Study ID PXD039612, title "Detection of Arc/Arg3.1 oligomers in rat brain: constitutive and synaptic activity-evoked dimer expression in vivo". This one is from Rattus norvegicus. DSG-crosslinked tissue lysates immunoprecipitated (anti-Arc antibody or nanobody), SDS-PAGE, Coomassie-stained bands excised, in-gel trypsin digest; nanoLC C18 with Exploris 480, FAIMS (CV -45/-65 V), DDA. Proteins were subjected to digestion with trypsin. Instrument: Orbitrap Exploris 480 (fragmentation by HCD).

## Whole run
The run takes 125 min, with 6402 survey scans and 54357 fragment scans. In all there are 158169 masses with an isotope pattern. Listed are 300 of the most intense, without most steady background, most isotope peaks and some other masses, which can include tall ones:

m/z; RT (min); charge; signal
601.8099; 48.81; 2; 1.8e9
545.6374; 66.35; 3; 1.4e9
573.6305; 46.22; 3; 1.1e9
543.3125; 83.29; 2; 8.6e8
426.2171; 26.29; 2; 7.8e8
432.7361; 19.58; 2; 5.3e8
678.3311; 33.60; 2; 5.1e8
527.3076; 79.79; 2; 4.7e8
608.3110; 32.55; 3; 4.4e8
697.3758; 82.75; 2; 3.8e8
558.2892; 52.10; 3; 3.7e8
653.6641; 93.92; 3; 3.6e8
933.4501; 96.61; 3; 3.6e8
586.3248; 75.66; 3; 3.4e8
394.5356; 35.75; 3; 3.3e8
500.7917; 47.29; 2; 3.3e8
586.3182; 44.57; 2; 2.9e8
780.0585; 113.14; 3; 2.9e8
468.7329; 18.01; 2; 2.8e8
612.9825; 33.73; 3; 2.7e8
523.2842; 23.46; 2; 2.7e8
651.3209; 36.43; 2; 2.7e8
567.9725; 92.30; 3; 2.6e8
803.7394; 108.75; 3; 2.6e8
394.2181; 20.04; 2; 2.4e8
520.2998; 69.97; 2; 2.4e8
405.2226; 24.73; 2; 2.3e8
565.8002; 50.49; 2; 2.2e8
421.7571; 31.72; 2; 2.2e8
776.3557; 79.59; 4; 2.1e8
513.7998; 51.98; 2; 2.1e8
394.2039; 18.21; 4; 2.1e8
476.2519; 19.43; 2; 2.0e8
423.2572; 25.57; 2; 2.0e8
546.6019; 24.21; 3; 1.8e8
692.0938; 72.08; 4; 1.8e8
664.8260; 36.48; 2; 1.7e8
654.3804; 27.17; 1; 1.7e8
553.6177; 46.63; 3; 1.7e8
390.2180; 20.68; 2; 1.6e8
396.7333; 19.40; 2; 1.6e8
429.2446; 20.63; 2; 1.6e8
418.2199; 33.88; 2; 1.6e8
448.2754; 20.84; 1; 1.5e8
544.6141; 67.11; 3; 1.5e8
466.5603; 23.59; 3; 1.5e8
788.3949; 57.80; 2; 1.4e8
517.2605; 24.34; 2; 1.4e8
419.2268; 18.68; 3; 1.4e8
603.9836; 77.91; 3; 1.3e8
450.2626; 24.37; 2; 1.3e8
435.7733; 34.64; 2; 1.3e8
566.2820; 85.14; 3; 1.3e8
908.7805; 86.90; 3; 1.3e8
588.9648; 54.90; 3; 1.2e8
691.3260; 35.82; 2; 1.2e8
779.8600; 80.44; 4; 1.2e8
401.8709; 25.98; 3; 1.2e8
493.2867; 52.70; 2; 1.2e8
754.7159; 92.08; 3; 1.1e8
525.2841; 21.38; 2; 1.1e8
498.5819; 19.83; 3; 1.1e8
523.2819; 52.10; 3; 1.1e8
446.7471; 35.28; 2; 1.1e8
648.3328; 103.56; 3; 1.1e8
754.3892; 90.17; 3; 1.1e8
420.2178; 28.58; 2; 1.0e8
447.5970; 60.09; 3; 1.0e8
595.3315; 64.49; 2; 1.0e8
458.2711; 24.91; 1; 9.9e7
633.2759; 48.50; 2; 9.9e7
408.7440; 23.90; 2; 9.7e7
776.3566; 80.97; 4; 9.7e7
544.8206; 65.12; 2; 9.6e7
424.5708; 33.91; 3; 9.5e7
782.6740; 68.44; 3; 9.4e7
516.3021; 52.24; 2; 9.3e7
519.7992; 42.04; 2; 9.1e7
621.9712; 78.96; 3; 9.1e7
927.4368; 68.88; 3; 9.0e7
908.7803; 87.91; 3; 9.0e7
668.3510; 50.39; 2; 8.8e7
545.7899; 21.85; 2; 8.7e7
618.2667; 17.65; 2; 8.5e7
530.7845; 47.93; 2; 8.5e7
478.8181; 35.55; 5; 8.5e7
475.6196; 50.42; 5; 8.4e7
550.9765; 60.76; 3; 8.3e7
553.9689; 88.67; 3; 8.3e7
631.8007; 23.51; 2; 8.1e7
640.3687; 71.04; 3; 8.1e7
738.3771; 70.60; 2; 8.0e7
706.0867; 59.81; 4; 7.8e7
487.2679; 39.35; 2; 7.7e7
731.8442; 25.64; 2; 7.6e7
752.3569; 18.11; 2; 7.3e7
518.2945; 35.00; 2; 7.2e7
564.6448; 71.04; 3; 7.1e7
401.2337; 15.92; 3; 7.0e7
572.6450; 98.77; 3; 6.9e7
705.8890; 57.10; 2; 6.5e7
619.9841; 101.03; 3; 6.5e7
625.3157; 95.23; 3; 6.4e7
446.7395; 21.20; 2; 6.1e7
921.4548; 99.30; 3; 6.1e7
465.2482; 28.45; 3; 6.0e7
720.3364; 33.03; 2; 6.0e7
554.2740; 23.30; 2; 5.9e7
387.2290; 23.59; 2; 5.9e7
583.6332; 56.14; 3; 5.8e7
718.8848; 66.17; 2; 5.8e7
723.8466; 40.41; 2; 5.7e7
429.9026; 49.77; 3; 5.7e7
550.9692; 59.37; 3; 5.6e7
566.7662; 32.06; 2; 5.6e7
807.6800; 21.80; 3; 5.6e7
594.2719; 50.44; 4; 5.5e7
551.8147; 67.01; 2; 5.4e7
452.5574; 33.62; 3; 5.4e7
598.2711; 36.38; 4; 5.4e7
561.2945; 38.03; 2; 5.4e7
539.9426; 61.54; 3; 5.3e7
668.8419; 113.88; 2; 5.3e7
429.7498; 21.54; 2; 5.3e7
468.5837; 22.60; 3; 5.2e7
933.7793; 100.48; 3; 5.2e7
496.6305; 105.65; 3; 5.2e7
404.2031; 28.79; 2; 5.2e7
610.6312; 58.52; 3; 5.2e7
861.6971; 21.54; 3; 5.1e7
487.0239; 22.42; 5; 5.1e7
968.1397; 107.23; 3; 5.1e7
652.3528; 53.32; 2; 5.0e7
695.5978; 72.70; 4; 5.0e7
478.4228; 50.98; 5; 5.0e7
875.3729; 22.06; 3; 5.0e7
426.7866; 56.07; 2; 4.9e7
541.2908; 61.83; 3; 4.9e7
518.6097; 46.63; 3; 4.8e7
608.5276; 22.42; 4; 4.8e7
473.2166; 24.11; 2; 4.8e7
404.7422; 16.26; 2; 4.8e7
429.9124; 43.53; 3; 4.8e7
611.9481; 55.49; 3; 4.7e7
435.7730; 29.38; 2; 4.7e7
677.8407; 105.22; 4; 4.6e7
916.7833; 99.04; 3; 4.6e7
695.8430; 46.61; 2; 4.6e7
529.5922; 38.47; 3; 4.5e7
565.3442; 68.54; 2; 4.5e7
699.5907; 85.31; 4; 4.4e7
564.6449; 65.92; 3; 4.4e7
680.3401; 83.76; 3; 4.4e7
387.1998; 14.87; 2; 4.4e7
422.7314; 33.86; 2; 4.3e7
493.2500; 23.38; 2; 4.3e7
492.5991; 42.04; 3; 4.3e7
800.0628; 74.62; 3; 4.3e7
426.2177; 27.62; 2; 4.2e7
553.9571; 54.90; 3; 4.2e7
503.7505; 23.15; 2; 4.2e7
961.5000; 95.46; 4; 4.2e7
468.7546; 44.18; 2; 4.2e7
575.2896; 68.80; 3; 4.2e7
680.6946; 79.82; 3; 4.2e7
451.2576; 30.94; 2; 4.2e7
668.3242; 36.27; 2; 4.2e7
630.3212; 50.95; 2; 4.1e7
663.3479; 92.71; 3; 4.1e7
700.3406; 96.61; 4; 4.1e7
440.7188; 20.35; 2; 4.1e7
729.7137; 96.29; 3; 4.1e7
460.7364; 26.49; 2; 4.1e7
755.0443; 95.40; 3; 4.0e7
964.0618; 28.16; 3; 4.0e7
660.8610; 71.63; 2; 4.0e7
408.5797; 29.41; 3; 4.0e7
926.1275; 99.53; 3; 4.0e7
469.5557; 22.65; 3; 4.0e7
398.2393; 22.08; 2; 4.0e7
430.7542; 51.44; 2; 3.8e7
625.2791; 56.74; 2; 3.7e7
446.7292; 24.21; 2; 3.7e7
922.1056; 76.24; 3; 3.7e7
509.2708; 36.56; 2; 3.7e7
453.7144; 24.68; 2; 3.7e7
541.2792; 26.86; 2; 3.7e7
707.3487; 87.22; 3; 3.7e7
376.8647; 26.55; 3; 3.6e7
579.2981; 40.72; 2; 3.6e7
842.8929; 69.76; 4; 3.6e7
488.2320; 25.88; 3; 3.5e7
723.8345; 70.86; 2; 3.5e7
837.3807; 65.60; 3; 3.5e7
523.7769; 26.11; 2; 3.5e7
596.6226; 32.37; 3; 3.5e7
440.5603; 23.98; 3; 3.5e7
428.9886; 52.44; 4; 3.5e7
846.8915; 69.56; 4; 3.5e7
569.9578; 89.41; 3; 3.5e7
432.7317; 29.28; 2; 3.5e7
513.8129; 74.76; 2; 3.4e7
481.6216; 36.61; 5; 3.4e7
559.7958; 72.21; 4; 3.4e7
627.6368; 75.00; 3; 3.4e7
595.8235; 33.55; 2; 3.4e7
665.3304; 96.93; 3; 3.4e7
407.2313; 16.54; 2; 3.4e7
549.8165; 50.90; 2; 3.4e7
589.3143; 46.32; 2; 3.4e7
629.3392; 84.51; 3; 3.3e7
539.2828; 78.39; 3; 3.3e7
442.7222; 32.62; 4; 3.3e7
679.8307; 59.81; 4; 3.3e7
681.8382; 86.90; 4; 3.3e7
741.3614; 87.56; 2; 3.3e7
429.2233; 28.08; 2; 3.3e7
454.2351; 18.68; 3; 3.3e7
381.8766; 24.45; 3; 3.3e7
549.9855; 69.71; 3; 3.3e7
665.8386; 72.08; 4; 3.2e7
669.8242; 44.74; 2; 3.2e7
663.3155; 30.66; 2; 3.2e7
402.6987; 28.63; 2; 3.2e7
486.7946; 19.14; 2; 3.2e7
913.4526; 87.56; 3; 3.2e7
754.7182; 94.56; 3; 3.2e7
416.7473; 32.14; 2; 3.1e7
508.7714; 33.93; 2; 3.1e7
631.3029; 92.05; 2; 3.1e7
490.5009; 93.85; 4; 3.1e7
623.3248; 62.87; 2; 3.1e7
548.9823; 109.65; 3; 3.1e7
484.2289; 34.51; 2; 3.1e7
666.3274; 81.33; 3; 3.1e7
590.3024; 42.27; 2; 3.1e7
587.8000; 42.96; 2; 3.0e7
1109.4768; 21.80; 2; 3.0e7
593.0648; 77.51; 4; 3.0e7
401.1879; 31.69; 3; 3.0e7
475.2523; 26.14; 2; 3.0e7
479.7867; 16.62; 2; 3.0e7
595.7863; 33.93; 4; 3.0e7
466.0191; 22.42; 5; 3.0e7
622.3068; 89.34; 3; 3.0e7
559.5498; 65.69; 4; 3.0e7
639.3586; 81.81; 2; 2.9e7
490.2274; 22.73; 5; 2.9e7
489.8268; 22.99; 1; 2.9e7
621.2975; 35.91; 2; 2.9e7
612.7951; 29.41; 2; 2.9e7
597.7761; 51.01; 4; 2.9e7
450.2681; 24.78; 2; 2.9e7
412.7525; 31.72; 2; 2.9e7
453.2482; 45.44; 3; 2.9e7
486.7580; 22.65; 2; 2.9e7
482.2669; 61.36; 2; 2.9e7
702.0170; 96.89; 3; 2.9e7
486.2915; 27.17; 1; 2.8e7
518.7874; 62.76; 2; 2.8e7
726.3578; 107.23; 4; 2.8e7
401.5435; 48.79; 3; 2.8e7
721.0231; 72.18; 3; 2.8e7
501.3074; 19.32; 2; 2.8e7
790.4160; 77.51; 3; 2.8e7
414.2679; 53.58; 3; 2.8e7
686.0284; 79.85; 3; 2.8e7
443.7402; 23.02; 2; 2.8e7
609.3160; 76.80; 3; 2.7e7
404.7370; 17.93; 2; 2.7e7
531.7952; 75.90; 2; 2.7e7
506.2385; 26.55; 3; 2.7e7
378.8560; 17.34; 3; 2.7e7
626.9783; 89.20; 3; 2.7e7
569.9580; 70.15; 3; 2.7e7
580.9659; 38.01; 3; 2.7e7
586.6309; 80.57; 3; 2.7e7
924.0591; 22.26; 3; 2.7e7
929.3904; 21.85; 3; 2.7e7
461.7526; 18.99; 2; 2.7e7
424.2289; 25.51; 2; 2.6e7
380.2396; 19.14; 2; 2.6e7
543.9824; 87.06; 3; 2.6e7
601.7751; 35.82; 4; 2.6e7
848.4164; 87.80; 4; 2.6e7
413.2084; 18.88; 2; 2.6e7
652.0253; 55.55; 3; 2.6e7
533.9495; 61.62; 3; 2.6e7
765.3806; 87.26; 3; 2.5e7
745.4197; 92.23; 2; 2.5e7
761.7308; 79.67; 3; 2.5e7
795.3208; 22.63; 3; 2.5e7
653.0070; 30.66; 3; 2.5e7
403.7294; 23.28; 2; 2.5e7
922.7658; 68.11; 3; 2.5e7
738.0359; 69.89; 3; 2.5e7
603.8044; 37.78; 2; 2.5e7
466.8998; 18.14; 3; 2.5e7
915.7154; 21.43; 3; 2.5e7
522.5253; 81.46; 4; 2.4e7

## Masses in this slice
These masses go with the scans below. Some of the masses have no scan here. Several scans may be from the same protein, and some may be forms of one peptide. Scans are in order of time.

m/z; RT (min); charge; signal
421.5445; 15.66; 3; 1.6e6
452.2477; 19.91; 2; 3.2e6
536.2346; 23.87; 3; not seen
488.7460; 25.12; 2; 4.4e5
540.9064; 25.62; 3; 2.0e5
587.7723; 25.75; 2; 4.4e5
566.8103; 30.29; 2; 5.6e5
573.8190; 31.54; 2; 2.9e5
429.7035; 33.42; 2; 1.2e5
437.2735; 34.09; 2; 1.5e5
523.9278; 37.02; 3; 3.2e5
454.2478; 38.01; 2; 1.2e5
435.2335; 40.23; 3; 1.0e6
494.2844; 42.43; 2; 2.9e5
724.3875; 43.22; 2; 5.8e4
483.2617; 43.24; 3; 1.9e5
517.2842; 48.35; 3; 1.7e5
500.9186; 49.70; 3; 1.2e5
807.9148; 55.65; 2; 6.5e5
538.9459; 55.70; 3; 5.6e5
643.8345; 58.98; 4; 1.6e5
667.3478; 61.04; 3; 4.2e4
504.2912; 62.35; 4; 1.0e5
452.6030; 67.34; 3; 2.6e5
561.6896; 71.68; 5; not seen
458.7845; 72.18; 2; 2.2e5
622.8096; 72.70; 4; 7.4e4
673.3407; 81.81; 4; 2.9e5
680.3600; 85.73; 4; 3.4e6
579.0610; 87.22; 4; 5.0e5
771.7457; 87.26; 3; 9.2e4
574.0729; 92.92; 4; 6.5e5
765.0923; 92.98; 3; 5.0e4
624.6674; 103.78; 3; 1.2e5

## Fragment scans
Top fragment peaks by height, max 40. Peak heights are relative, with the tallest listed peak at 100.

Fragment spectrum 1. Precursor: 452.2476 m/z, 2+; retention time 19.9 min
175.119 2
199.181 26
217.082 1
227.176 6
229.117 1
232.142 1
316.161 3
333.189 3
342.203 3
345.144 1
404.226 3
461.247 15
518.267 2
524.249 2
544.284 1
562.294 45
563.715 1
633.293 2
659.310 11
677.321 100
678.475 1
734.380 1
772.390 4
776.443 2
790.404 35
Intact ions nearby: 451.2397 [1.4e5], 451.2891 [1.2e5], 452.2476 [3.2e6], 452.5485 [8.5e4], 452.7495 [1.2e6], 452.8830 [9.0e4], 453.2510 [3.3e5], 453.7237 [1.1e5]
Leading candidate: ILDTGATGR - confident
From: Protein disulfide-isomerase A6 (Pdia6, Q63081)
Peak annotations: {"175.12": "y1", "199.18": "a2", "217.08": "int. DT", "227.18": "b2", "229.12": "int. LD", "232.14": "y2", "316.16": "y3-NH3", "333.19": "y3", "342.20": "b3", "404.23": "y4", "461.25": "y5", "544.28": "y6-H2O", "562.29": "y6", "659.31": "y7-H2O", "677.32": "y7", "772.39": "y8-H2O", "790.40": "y8"}

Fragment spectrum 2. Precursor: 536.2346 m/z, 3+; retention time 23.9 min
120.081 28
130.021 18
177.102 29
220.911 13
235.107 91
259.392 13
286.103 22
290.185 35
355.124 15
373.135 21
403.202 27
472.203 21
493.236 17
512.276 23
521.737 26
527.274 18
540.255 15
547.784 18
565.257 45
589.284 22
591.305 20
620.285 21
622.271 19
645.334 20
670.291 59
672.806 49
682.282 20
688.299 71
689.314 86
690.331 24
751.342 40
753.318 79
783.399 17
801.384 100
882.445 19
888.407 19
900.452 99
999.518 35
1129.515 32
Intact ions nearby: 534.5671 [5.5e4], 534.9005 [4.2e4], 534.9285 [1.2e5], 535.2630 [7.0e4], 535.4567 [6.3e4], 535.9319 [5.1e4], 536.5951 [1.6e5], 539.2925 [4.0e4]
Leading candidate: DFSQSGPHC[Carbamidomethyl]SESIR - confident
From: Lysosomal Pro-X carboxypeptidase (Prcp, D4AA31)
Peak annotations: {"120.08": "immonium F", "235.11": "a2", "493.24": "y8++", "521.74": "y9++", "565.26": "y10++", "591.31": "y5", "620.29": "y11-H2O++", "672.81": "y12++", "751.34": "y6", "888.41": "y7", "1129.52": "y10"}

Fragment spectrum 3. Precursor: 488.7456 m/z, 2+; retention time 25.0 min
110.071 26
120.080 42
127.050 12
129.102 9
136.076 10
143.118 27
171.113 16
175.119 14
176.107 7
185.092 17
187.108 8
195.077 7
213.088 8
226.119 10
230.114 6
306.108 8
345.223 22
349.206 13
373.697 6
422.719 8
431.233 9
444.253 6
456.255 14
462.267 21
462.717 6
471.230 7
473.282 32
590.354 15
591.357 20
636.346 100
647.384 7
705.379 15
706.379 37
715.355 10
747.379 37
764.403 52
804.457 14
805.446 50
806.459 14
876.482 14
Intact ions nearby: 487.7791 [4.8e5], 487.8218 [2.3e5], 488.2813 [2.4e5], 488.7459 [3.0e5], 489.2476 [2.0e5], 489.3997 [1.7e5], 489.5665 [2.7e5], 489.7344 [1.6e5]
Leading candidate: DPQYQGLR - confident
From: Serine--tRNA ligase, mitochondrial (Sars2, D3ZM09)
Peak annotations: {"136.08": "immonium Y", "143.12": "int. GL-CO", "171.11": "int. GL", "175.12": "y1", "185.09": "a2", "195.08": "b2-H2O", "213.09": "b2", "226.12": "int. PQ", "345.22": "y3", "422.72": "y7-NH3++", "431.23": "y7++", "456.26": "y4-NH3", "473.28": "y4", "636.35": "y5", "747.38": "y6-NH3", "764.40": "y6"}

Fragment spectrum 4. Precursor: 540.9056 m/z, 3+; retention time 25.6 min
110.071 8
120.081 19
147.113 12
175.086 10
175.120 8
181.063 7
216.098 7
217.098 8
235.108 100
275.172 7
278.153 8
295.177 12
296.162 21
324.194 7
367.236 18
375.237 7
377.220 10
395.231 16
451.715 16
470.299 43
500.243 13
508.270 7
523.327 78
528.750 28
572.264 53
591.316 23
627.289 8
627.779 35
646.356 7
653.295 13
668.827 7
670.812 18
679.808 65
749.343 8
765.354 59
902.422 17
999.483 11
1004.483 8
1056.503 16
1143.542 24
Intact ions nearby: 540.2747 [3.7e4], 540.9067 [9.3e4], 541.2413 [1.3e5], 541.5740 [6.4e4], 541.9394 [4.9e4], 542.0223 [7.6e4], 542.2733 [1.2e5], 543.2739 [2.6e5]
Against scan 2, this peptide measures about 14.01 Da heavier. The peaks in common include that scan's y5. Shifted by that mass, divided by the ion's charge: that scan's y6 to 765.35, y7 to 902.42, y8++ to 500.24, y9++ to 528.75, y10 to 1143.54.
Leading candidate: DFSQSGPHC[Propionamide]SESIR - fairly confident
From: Lysosomal Pro-X carboxypeptidase (Prcp, D4AA31)
Peak annotations: {"110.07": "immonium H", "120.08": "immonium F", "175.12": "y1", "216.10": "int. SQ", "235.11": "a2", "296.16": "y5++", "375.24": "y3", "451.72": "y7++", "500.24": "y8++", "528.75": "y9++", "572.26": "y10++", "591.32": "y5", "627.29": "y11-H2O++", "627.78": "y11-NH3++", "670.81": "y12-H2O++", "679.81": "y12++", "765.35": "y6", "902.42": "y7", "999.48": "y8", "1056.50": "y9", "1143.54": "y10"}

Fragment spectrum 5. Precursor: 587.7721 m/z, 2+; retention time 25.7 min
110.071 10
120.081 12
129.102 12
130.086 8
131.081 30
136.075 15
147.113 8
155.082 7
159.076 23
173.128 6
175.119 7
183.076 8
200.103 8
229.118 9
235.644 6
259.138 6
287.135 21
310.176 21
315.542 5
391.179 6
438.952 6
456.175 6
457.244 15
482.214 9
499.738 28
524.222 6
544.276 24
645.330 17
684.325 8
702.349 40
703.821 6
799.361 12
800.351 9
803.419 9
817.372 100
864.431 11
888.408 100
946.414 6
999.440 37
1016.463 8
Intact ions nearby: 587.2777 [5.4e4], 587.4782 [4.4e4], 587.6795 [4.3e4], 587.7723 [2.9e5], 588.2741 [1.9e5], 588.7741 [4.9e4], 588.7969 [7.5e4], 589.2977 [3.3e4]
Leading candidate: SAQAN[Deamidated]GTSFYK - confident
From: Proton-coupled zinc antiporter SLC30A9, mitochondrial (Slc30a9, A0A8I5ZUD8)
Peak annotations: {"120.08": "immonium F", "129.10": "y1-H2O", "130.09": "y1-NH3", "131.08": "a2", "136.08": "immonium Y", "147.11": "y1", "159.08": "b2", "200.10": "int. AQ", "259.14": "a3", "287.14": "b3", "310.18": "y2", "456.18": "b5-NH3", "457.24": "y3", "544.28": "y4", "645.33": "y5", "702.35": "y6", "799.36": "y7-H2O", "800.35": "y7-NH3", "817.37": "y7", "888.41": "y8", "999.44": "y9-NH3", "1016.46": "y9"}

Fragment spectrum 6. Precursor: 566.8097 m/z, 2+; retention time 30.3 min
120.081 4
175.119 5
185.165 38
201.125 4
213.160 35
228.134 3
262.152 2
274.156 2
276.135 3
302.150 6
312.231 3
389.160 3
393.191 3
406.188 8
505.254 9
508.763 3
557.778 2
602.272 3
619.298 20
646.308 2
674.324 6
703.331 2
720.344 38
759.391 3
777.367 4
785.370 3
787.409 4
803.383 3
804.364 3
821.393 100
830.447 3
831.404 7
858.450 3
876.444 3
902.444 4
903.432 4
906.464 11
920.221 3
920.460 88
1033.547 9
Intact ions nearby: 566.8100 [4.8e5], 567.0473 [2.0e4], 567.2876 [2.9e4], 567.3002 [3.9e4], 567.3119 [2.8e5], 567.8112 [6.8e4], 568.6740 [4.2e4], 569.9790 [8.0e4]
Leading candidate: VLVTTNVC[Carbamidomethyl]AR - confident
From: RNA helicase (Ddx19a, A0A8J8Y6U2)
Peak annotations: {"175.12": "y1", "185.17": "a2", "201.13": "int. VT", "213.16": "b2", "312.23": "b3", "389.16": "y3-NH3", "406.19": "y3", "505.25": "y4", "508.76": "y9-NH3++", "602.27": "y5-NH3", "619.30": "y5", "720.34": "y6", "803.38": "y7-H2O", "804.36": "y7-NH3", "821.39": "y7", "902.44": "y8-H2O", "903.43": "y8-NH3", "920.46": "y8", "1033.55": "y9"}

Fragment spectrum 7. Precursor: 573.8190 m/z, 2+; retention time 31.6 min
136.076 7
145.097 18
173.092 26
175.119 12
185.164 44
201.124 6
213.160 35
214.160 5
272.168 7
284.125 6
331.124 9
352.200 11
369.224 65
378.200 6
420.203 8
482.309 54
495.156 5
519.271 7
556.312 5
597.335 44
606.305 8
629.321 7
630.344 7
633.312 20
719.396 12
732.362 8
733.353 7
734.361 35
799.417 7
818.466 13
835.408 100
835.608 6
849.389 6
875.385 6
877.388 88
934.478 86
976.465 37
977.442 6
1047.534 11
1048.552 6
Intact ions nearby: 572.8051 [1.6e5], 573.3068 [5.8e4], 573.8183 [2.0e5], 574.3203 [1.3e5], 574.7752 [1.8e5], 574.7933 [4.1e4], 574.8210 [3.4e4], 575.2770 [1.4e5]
Compared with scan 6, this peptide measures about 14.02 Da heavier. The peaks in common include that scan's b2 and y1. Moved by the same mass: that scan's y3 to 420.20, y4 to 519.27, y5 to 633.31, y6 to 734.36, y7 to 835.41.
Leading candidate: VLVTTNVC[Propionamide]AR - leaning
From: RNA helicase (Ddx19a, A0A8J8Y6U2), if the peptide is right
Peak annotations: {"175.12": "y1", "185.16": "a2", "201.12": "int. VT", "213.16": "b2", "420.20": "y3", "519.27": "y4", "633.31": "y5", "734.36": "y6", "835.41": "y7", "934.48": "y8"}

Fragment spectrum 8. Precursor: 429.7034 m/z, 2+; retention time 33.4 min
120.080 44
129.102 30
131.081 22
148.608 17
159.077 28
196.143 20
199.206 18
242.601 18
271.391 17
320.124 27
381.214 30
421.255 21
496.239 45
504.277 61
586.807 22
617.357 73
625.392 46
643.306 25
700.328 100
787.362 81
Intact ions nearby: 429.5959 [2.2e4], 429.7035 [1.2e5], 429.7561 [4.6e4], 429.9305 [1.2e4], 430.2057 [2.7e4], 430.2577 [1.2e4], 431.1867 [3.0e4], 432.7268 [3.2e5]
Leading candidate: ASGFDFSK - confident
Peak annotations: {"120.08": "immonium F", "129.10": "y1-H2O", "131.08": "a2", "159.08": "b2", "320.12": "int. GFD", "381.21": "y3", "496.24": "y4", "643.31": "y5", "700.33": "y6", "787.36": "y7"}

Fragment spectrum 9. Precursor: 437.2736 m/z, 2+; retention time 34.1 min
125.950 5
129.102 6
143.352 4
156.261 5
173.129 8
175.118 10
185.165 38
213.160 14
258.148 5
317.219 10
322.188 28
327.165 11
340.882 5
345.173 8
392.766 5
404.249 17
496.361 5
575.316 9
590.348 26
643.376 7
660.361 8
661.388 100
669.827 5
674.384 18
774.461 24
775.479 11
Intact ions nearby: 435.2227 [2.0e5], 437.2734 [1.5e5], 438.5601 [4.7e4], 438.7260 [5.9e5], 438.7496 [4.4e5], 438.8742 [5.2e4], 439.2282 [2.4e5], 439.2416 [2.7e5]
Leading candidate: VLASVSLGK - confident
From: Kinase suppressor of ras 1 (Ksr1, A0A8I6AAT0)
Peak annotations: {"129.10": "y1-H2O", "185.17": "a2", "213.16": "b2", "317.22": "y3", "322.19": "y7-H2O++", "404.25": "y4", "590.35": "y6", "643.38": "y7-H2O", "661.39": "y7"}

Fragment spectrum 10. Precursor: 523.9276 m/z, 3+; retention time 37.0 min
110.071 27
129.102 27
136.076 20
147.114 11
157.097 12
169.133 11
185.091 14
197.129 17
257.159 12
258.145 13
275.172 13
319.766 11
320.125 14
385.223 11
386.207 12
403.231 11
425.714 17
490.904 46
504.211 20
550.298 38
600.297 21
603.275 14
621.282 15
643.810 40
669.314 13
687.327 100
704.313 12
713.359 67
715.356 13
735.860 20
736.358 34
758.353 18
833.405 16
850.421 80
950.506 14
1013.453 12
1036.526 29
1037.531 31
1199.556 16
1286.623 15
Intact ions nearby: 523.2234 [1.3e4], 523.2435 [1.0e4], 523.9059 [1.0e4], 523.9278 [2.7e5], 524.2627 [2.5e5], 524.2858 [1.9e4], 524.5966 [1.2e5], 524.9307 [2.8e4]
Leading candidate: VPSSYSVHYFQQK - confident
From: Lysosomal Pro-X carboxypeptidase (Prcp, D4AA31)
Peak annotations: {"110.07": "immonium H", "129.10": "y1-H2O", "136.08": "immonium Y", "147.11": "y1", "157.10": "int. PS-CO", "169.13": "a2", "185.09": "int. PS", "197.13": "b2", "257.16": "y2-H2O", "258.15": "y2-NH3", "275.17": "y2", "385.22": "y3-H2O", "386.21": "y3-NH3", "403.23": "y3", "425.71": "y6++", "490.90": "y12+++", "550.30": "y4", "600.30": "y9++", "603.28": "b6-H2O", "621.28": "b6", "643.81": "y10++", "687.33": "y11++", "713.36": "y5", "735.86": "y12++", "736.36": "y12++ isotope", "833.41": "y6-NH3", "850.42": "y6", "1036.53": "y8", "1037.53": "y8 isotope", "1286.62": "y10"}

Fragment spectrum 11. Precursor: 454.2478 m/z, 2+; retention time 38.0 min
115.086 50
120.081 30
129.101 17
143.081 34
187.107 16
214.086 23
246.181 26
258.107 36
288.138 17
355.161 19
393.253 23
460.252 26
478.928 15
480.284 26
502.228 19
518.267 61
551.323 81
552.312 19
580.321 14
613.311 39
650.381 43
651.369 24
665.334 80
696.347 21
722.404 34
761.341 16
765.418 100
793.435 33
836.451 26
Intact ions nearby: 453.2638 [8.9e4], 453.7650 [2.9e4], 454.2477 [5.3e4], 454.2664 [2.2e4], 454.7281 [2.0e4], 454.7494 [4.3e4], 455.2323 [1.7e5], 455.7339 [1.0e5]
Leading candidate: AADVASFVK - confident
From: mitogen-activated protein kinase kinase (Map2k6, A0ABK0M3C5)
Peak annotations: {"115.09": "a2", "120.08": "immonium F", "129.10": "y1-H2O", "143.08": "b2", "246.18": "y2", "258.11": "b3", "393.25": "y3", "480.28": "y4", "551.32": "y5", "650.38": "y6", "765.42": "y7", "836.45": "y8"}

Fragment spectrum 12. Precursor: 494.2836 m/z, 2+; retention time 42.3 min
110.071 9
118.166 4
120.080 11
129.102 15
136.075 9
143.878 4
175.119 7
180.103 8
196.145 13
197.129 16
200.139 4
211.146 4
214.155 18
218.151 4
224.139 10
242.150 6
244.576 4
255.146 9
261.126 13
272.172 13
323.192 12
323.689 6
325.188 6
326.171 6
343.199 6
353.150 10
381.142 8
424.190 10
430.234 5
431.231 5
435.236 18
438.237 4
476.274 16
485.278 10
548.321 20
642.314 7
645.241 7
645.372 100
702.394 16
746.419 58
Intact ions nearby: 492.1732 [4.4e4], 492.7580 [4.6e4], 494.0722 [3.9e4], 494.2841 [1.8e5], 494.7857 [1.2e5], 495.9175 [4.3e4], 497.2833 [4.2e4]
Leading candidate: QLTPLYPR - confident
From: Serine--tRNA ligase, mitochondrial (Sars2, D3ZM09)
Peak annotations: {"136.08": "immonium Y", "175.12": "y1", "211.15": "int. PL", "214.16": "a2", "224.14": "b2-H2O", "242.15": "b2", "255.15": "y2-NH3", "272.17": "y2", "323.19": "y5++", "325.19": "b3-H2O", "326.17": "b3-NH3", "343.20": "b3", "435.24": "y3", "485.28": "parent-H2O++", "548.32": "y4", "645.37": "y5", "746.42": "y6"}

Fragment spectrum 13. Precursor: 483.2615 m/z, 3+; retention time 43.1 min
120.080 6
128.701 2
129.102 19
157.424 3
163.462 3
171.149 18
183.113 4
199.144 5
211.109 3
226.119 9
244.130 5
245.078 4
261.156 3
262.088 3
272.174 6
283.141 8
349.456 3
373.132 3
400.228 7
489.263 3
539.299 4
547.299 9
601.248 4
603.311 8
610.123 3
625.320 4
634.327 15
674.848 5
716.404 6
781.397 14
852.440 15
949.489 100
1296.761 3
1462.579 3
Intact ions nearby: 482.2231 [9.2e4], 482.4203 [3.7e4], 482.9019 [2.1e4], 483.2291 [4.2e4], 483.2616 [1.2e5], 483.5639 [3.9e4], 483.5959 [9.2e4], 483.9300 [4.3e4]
Leading candidate: VVGDKPAFSFQPR - confident
From: Serine--tRNA ligase, mitochondrial (Sars2, D3ZM09)
Peak annotations: {"120.08": "immonium F", "171.15": "a2", "199.14": "b2", "226.12": "int. QP", "244.13": "int. DK", "272.17": "y2", "400.23": "y3", "539.30": "y9++", "547.30": "y4", "625.32": "y11++", "634.33": "y5", "674.85": "y12++", "781.40": "y6", "852.44": "y7", "949.49": "y8"}

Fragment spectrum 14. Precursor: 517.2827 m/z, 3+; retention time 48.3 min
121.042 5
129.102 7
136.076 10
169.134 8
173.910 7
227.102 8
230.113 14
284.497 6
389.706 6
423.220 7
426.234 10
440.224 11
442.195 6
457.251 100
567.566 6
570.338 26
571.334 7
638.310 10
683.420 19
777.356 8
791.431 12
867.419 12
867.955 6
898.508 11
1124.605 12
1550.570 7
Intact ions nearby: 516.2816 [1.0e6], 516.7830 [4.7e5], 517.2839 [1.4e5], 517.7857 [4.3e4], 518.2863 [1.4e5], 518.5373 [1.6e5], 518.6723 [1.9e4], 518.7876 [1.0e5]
Leading candidate: TQPVPESQLLPGQR - fairly confident
From: a variant or close relative of Tyrosine-protein kinase Lyn (Lyn, Q07014)
Peak annotations: {"227.10": "int. PE", "230.11": "b2", "426.23": "b4", "440.22": "y4-NH3", "442.20": "int. PESQ", "457.25": "y4", "570.34": "y5", "638.31": "int. PVPESQ", "683.42": "y6", "867.42": "b8", "898.51": "y8", "1124.61": "y10"}

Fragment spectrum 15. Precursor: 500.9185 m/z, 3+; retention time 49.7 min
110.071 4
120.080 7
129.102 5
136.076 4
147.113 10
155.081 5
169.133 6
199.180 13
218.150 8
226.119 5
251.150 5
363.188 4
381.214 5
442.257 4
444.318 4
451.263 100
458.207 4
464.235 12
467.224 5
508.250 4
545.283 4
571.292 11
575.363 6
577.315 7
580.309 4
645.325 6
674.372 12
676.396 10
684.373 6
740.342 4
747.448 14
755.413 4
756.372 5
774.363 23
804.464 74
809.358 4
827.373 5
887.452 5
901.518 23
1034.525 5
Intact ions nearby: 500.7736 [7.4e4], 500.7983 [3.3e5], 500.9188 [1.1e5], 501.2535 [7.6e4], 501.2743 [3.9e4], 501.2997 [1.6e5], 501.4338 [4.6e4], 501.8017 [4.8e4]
Leading candidate: DTLHLC[Carbamidomethyl]SPLTSEK - confident
From: Lysosomal Pro-X carboxypeptidase (Prcp, D4AA31)
Peak annotations: {"110.07": "immonium H", "129.10": "y1-H2O", "147.11": "y1", "363.19": "y3", "464.24": "y4", "467.22": "b4", "577.32": "y5", "580.31": "b5", "674.37": "y6", "740.34": "b6", "809.36": "b7-H2O", "827.37": "b7", "1034.53": "y9"}

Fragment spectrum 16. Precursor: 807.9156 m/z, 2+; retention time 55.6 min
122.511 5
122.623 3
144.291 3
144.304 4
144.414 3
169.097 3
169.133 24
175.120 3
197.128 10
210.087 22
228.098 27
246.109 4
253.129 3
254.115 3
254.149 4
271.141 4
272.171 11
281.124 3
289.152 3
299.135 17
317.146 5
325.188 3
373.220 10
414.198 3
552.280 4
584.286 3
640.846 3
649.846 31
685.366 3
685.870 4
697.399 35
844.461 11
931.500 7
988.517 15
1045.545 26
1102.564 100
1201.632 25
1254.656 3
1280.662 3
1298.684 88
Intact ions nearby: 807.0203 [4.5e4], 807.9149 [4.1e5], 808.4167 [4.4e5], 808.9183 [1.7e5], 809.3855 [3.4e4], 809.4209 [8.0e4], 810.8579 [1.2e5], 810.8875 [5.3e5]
Leading candidate: GSTAPVGGGSFPNITPR - confident
From: Protein disulfide-isomerase A6 (Pdia6, Q63081)
Peak annotations: {"169.10": "int. AP", "169.13": "int. PV-CO", "175.12": "y1", "197.13": "int. PV", "228.10": "b3-H2O", "246.11": "b3", "254.15": "int. PVG", "271.14": "int. VGGG", "272.17": "y2", "289.15": "a4", "299.14": "b4-H2O", "317.15": "b4", "325.19": "int. PNI", "373.22": "y3", "414.20": "b5", "552.28": "b7-H2O", "640.85": "y13-H2O++", "649.85": "y13++", "685.37": "y14++", "685.87": "y14++ isotope", "697.40": "y6", "844.46": "y7", "931.50": "y8", "988.52": "y9", "1045.55": "y10", "1102.56": "y11", "1201.63": "y12", "1298.68": "y13"}

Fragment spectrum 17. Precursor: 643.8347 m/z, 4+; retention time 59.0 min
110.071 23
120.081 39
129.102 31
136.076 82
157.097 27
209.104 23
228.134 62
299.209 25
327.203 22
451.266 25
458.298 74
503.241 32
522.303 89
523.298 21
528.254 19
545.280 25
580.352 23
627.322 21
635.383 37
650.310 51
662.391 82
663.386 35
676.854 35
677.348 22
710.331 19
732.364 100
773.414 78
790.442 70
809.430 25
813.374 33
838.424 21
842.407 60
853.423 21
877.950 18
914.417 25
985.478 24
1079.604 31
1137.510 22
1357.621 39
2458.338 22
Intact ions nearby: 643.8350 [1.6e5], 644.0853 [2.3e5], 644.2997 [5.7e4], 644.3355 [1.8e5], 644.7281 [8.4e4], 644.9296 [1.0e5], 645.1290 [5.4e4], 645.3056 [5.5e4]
Leading candidate: VGAVN[Deamidated]ADKHQSLGGQYGVQGFPTIK - tentative; VGAVNADKHQSLGGQ[Deamidated]YGVQGFPTIK - doubtful; VGAVNADKHQ[Deamidated]SLGGQYGVQGFPTIK - doubtful
From: Protein disulfide-isomerase A6 (Pdia6, Q63081)
Peak annotations (best match): {"110.07": "immonium H", "120.08": "immonium F", "129.10": "a2", "136.08": "immonium Y", "157.10": "b2", "228.13": "b3", "299.21": "a4", "327.20": "b4", "458.30": "y4", "662.39": "y6", "732.36": "b15++", "773.41": "y7-NH3", "790.44": "y7", "842.41": "b17++"}

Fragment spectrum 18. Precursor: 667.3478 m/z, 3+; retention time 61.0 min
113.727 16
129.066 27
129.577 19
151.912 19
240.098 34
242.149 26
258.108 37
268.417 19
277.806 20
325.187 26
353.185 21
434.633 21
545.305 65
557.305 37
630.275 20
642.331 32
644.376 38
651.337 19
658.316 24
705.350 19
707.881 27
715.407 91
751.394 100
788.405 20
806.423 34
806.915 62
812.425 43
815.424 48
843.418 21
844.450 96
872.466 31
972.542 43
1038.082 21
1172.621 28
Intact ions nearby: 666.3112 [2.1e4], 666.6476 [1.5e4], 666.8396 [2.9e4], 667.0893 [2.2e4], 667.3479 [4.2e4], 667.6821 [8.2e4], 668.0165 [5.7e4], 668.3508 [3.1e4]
Leading candidate: EQIQSLEAEKEAVAEAVR - confident
From: Serine--tRNA ligase, mitochondrial (Sars2, D3ZM09)
Peak annotations: {"240.10": "b2-H2O", "242.15": "int. QI", "258.11": "b2", "353.19": "b3-H2O", "545.31": "y5", "642.33": "y12-H2O++", "644.38": "y6", "651.34": "y12++", "707.88": "y13++", "715.41": "y7", "751.39": "y14++", "806.42": "y15-H2O++", "806.92": "y15-NH3++", "815.42": "y15++", "844.45": "y8", "972.54": "y9", "1172.62": "y11"}

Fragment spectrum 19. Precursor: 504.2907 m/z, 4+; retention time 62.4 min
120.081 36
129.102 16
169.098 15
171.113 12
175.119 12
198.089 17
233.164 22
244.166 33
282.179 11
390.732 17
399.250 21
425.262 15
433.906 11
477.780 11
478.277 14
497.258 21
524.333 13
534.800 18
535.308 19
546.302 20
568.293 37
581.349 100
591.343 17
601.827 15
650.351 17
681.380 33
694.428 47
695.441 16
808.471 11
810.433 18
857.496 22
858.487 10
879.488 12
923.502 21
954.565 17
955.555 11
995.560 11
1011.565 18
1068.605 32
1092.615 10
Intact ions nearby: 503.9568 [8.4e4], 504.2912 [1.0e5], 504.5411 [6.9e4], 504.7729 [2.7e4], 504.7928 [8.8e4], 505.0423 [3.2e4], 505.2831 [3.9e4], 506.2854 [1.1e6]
Leading candidate: M[Oxidation]KVKLGSALGGPYLGVHLR as its M+2 isotope - fairly confident
From: GDP-fucose protein O-fucosyltransferase 2 (Pofut2, D3ZUN5)
Peak annotations: {"175.12": "y1", "425.26": "y3", "477.78": "y8++", "524.33": "y4", "534.80": "y10++", "581.35": "y5", "591.34": "y11++", "694.43": "y6", "857.50": "y7", "954.57": "y8", "1011.57": "y9", "1068.61": "y10"}

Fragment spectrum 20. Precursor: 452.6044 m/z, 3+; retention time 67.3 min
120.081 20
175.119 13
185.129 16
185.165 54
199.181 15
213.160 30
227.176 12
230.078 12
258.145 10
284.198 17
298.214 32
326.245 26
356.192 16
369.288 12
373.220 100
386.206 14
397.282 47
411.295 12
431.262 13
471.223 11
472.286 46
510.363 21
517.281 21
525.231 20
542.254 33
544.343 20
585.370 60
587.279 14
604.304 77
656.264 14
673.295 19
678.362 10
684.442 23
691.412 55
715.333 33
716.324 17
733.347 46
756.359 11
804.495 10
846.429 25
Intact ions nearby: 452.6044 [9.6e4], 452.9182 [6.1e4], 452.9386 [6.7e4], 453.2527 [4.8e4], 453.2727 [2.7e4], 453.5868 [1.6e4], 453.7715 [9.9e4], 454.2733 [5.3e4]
Leading candidate: VLIALLESNQQK - fairly confident
From: Serine--tRNA ligase, mitochondrial (Sars2, D3ZM09)
Peak annotations: {"185.13": "int. IA", "185.17": "a2", "199.18": "int. LI-CO", "213.16": "b2", "227.18": "int. LI", "258.15": "y2-NH3", "298.21": "int. LIA", "326.25": "b3", "369.29": "a4", "386.21": "y3-NH3", "397.28": "b4", "411.30": "int. LIAL", "510.36": "b5", "517.28": "y4", "587.28": "y5-NH3", "604.30": "y5", "715.33": "y6-H2O", "716.32": "y6-NH3", "733.35": "y6", "846.43": "y7"}

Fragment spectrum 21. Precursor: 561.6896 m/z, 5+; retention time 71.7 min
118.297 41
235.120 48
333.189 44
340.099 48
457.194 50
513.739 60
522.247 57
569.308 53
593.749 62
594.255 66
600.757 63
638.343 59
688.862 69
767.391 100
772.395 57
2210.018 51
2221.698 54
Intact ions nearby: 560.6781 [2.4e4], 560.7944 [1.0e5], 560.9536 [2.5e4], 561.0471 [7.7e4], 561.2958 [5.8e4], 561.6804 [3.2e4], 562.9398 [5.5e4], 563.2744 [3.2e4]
Leading candidate: KTC[Carbamidomethyl]EEHQLC[Carbamidomethyl]VVAVLPHILDTGATGR - tentative
From: Protein disulfide-isomerase A6 (Pdia6, Q63081), if the peptide is right
Peak annotations: {"333.19": "y3", "457.19": "b7++", "513.74": "b8++", "569.31": "y11++", "593.75": "b9++", "594.26": "b9++ isotope", "772.40": "y8-H2O"}

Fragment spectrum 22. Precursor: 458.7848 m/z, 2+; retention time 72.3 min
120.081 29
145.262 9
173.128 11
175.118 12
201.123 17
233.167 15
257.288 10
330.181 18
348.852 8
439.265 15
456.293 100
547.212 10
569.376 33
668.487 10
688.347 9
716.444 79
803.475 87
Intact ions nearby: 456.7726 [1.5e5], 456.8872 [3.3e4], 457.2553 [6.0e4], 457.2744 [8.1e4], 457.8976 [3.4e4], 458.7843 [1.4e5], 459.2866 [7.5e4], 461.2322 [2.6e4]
Leading candidate: ISFLPLAR - confident
From: Kinase suppressor of ras 1 (Ksr1, A0A8I6AAT0)
Peak annotations: {"120.08": "immonium F", "173.13": "a2", "175.12": "y1", "201.12": "b2", "330.18": "b3-H2O", "439.27": "y4-NH3", "456.29": "y4", "569.38": "y5", "716.44": "y6", "803.48": "y7"}

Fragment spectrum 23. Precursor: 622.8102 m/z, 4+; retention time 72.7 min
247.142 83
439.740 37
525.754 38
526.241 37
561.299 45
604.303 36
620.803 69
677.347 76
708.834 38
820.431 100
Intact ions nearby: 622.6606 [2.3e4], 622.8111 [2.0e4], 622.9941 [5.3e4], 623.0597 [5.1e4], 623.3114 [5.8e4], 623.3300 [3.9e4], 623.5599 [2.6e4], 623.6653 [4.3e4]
Leading candidate: VFVLDEADVM[Oxidation]IATQGHQDQSIR - tentative
From: RNA helicase (Ddx19a, A0A8J8Y6U2), if the peptide is right
Peak annotations: {"247.14": "b2", "525.75": "y9-H2O++", "526.24": "y9-NH3++", "620.80": "y11++", "677.35": "y12++"}

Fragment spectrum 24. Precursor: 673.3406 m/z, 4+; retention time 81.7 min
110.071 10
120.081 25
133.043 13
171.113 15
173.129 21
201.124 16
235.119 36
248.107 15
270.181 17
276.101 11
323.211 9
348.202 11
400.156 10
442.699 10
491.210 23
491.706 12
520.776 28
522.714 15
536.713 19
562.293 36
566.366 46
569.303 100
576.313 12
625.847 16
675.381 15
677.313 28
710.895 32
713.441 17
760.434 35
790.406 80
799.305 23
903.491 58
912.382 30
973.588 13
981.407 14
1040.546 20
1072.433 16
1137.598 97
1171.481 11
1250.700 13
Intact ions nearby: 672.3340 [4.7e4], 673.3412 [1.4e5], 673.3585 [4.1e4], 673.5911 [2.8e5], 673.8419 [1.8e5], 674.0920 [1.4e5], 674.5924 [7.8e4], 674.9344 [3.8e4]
Relative to scan 1, the neutral mass is about 1786.85 Da heavier. The peaks in common include scan 1's y6, y7 and y8.
Leading candidate: TC[Propionamide]EEHQLC[Carbamidomethyl]VVAVLPHILDTGATGR - leaning
From: Protein disulfide-isomerase A6 (Pdia6, Q63081), if the peptide is right
Peak annotations: {"110.07": "immonium H", "133.04": "immonium C(cam)", "171.11": "int. VA", "235.12": "int. PH", "248.11": "a2", "270.18": "int. VVA", "276.10": "b2", "348.20": "int. LPH", "400.16": "b6++", "520.78": "y10++", "536.71": "b8++", "562.29": "y6", "569.30": "y11++", "576.31": "int. PHILD", "625.85": "y12++", "675.38": "y13++", "677.31": "y7", "710.90": "y14++", "760.43": "y15++", "790.41": "y8", "799.31": "b6", "903.49": "y9", "912.38": "b7", "1040.55": "y10", "1072.43": "b8", "1137.60": "y11", "1171.48": "b9", "1250.70": "y12"}

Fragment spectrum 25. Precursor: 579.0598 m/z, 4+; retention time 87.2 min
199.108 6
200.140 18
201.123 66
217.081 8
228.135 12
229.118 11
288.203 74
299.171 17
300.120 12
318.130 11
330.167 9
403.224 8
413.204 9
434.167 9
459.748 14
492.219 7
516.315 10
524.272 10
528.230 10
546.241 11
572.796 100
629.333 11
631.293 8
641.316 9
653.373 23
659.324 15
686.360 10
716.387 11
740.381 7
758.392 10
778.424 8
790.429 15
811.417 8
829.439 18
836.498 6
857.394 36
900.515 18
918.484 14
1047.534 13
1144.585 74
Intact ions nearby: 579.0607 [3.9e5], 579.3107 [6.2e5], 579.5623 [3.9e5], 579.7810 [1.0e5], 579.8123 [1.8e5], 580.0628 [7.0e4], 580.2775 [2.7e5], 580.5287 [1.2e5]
Leading candidate: DITDTLVAINIPEGAHHLDLR - confident
From: Lysosomal Pro-X carboxypeptidase (Prcp, D4AA31)
Peak annotations: {"200.14": "int. IN-CO", "201.12": "a2", "217.08": "int. TD", "228.14": "int. IN", "229.12": "b2", "288.20": "y2", "299.17": "int. AIN", "300.12": "int. TDT-H2O", "318.13": "int. TDT", "330.17": "b3", "459.75": "y8++", "492.22": "int. PEGAH", "516.32": "y4", "524.27": "y9++", "528.23": "b5-H2O", "546.24": "b5", "572.80": "y10++", "629.33": "y11++", "641.32": "b6-H2O", "653.37": "y5", "659.32": "b6", "686.36": "y12++", "740.38": "b7-H2O", "758.39": "b7", "778.42": "y14++", "790.43": "y6", "811.42": "b8-H2O", "918.48": "y8", "1047.53": "y9", "1144.59": "y10"}

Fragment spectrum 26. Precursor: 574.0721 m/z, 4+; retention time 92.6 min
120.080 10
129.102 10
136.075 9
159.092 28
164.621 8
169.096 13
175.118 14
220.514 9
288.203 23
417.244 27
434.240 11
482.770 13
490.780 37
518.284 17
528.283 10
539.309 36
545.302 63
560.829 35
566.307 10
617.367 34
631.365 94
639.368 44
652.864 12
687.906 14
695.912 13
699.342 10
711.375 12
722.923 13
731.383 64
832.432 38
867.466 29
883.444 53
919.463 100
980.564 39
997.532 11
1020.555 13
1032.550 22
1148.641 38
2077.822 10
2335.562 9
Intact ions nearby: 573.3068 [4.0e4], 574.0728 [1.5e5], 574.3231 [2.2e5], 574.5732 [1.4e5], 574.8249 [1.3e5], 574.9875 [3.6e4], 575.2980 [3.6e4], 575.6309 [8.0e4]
Leading candidate: KGELRPADLPAIISTWQELR - confident
From: Serine--tRNA ligase, mitochondrial (Sars2, D3ZM09)
Peak annotations: {"159.09": "immonium W", "169.10": "b2-NH3", "175.12": "y1", "288.20": "y2", "417.24": "y3", "434.24": "b8++", "490.78": "b9++", "528.28": "y4-NH3", "539.31": "b10++", "545.30": "y4", "566.31": "b11-NH3++", "631.37": "b12++", "687.91": "b13++", "722.92": "b14-NH3++", "731.38": "y5", "832.43": "y6", "867.47": "b8", "919.46": "y7", "980.56": "b9", "1032.55": "y8", "1148.64": "b11"}

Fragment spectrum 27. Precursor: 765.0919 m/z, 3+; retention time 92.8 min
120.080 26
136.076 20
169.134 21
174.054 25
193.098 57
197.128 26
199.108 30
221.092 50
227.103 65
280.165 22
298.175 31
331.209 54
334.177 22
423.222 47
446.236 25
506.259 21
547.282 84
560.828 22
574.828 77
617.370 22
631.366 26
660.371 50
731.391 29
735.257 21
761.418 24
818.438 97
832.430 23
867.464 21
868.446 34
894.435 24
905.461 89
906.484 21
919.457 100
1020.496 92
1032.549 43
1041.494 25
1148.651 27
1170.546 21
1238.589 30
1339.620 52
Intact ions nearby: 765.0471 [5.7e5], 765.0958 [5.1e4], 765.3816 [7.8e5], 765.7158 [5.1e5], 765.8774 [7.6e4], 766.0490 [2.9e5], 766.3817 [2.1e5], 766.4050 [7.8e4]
Same neutral mass as scan 26, in a different charge state and at about the same time. The peaks in common include that scan's b8, b11, b12++, y5, y6, y7 and y8.
Leading candidate: KGELRPADLPAIISTWQELR - fairly confident
From: Serine--tRNA ligase, mitochondrial (Sars2, D3ZM09)
Peak annotations: {"574.83": "b11++", "631.37": "b12++", "660.37": "y17+++", "731.39": "y5", "832.43": "y6", "867.46": "b8", "919.46": "y7", "1032.55": "y8", "1148.65": "b11"}

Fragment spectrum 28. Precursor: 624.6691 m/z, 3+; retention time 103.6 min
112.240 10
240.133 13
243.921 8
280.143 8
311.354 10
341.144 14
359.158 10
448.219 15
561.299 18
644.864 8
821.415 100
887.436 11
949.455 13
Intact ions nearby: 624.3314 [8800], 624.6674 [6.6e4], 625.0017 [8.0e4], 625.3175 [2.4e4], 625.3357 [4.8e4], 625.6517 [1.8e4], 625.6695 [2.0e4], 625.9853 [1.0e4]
Leading candidate: DGSVLVPAALQPYLGTDR - fairly confident
From: Serine--tRNA ligase, mitochondrial (Sars2, D3ZM09)
Peak annotations: {"240.13": "int. PAA", "341.14": "b4-H2O", "359.16": "b4", "448.22": "y4", "561.30": "y5", "821.42": "y7", "949.46": "y8"}

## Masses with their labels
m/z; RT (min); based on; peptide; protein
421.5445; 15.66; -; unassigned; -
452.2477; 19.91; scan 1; ILDTGATGR; Pdia6
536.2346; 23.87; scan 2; DFSQSGPHC[Carbamidomethyl]SESIR; Prcp
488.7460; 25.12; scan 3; DPQYQGLR; Sars2
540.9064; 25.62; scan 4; DFSQSGPHC[Propionamide]SESIR; Prcp
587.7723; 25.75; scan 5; SAQAN[Deamidated]GTSFYK; Slc30a9
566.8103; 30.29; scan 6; VLVTTNVC[Carbamidomethyl]AR; Ddx19a
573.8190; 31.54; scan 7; VLVTTNVC[Propionamide]AR (uncertain); Ddx19a, if the peptide is right
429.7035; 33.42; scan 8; ASGFDFSK; -
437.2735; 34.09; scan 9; VLASVSLGK; Ksr1
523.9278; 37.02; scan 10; VPSSYSVHYFQQK; Prcp
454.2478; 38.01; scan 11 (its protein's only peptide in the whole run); AADVASFVK; Map2k6 (rests on one peptide)
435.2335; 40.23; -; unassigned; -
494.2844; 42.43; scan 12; QLTPLYPR; Sars2
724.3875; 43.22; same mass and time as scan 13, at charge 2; VVGDKPAFSFQPR; Sars2
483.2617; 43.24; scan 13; VVGDKPAFSFQPR; Sars2
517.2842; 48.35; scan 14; TQPVPESQLLPGQR; a variant or close relative of Lyn
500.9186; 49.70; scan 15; DTLHLC[Carbamidomethyl]SPLTSEK; Prcp
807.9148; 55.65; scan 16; GSTAPVGGGSFPNITPR; Pdia6
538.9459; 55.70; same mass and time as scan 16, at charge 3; GSTAPVGGGSFPNITPR; Pdia6
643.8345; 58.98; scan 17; VGAVN[Deamidated]ADKHQSLGGQYGVQGFPTIK (site uncertain); Pdia6
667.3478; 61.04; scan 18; EQIQSLEAEKEAVAEAVR; Sars2
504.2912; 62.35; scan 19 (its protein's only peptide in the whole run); M[Oxidation]KVKLGSALGGPYLGVHLR as its M+2 isotope; Pofut2 (rests on one peptide)
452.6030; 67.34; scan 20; VLIALLESNQQK; Sars2
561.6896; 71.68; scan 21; KTC[Carbamidomethyl]EEHQLC[Carbamidomethyl]VVAVLPHILDTGATGR (uncertain); Pdia6, if the peptide is right
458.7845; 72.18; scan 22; ISFLPLAR; Ksr1
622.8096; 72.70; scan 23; VFVLDEADVM[Oxidation]IATQGHQDQSIR (uncertain); Ddx19a, if the peptide is right
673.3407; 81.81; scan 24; TC[Propionamide]EEHQLC[Carbamidomethyl]VVAVLPHILDTGATGR (uncertain); Pdia6, if the peptide is right
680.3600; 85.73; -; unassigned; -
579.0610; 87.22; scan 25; DITDTLVAINIPEGAHHLDLR; Prcp
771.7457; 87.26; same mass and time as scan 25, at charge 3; DITDTLVAINIPEGAHHLDLR; Prcp
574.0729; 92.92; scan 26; KGELRPADLPAIISTWQELR; Sars2
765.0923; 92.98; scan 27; KGELRPADLPAIISTWQELR; Sars2
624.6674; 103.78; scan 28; DGSVLVPAALQPYLGTDR; Sars2

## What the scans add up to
- Scans 1, 16 and 17: 3 peptides of Protein disulfide-isomerase A6 (Pdia6, Q63081). These scans cover residues 78-102, 305-313 and 393-409 of its 440 residues. Scans 21 and 24 may belong here too.
- Scans 2, 4, 10, 15 and 25: 4 peptides of Lysosomal Pro-X carboxypeptidase (Prcp, D4AA31). These scans cover residues 41-53, 222-235, 256-268 and 437-457 of its 493 residues.
- Scans 3, 12, 13, 18, 20, 26, 27 and 28: 7 peptides of Serine--tRNA ligase, mitochondrial (Sars2, D3ZM09). These scans cover residues 78-97, 101-118, 132-139, 148-155, 191-203 and 460-489 of its 518 residues.
- Scans 9 and 22: 2 peptides of Kinase suppressor of ras 1 (Ksr1, A0A8I6AAT0). These scans cover residues 381-388 and 807-815 of its 915 residues.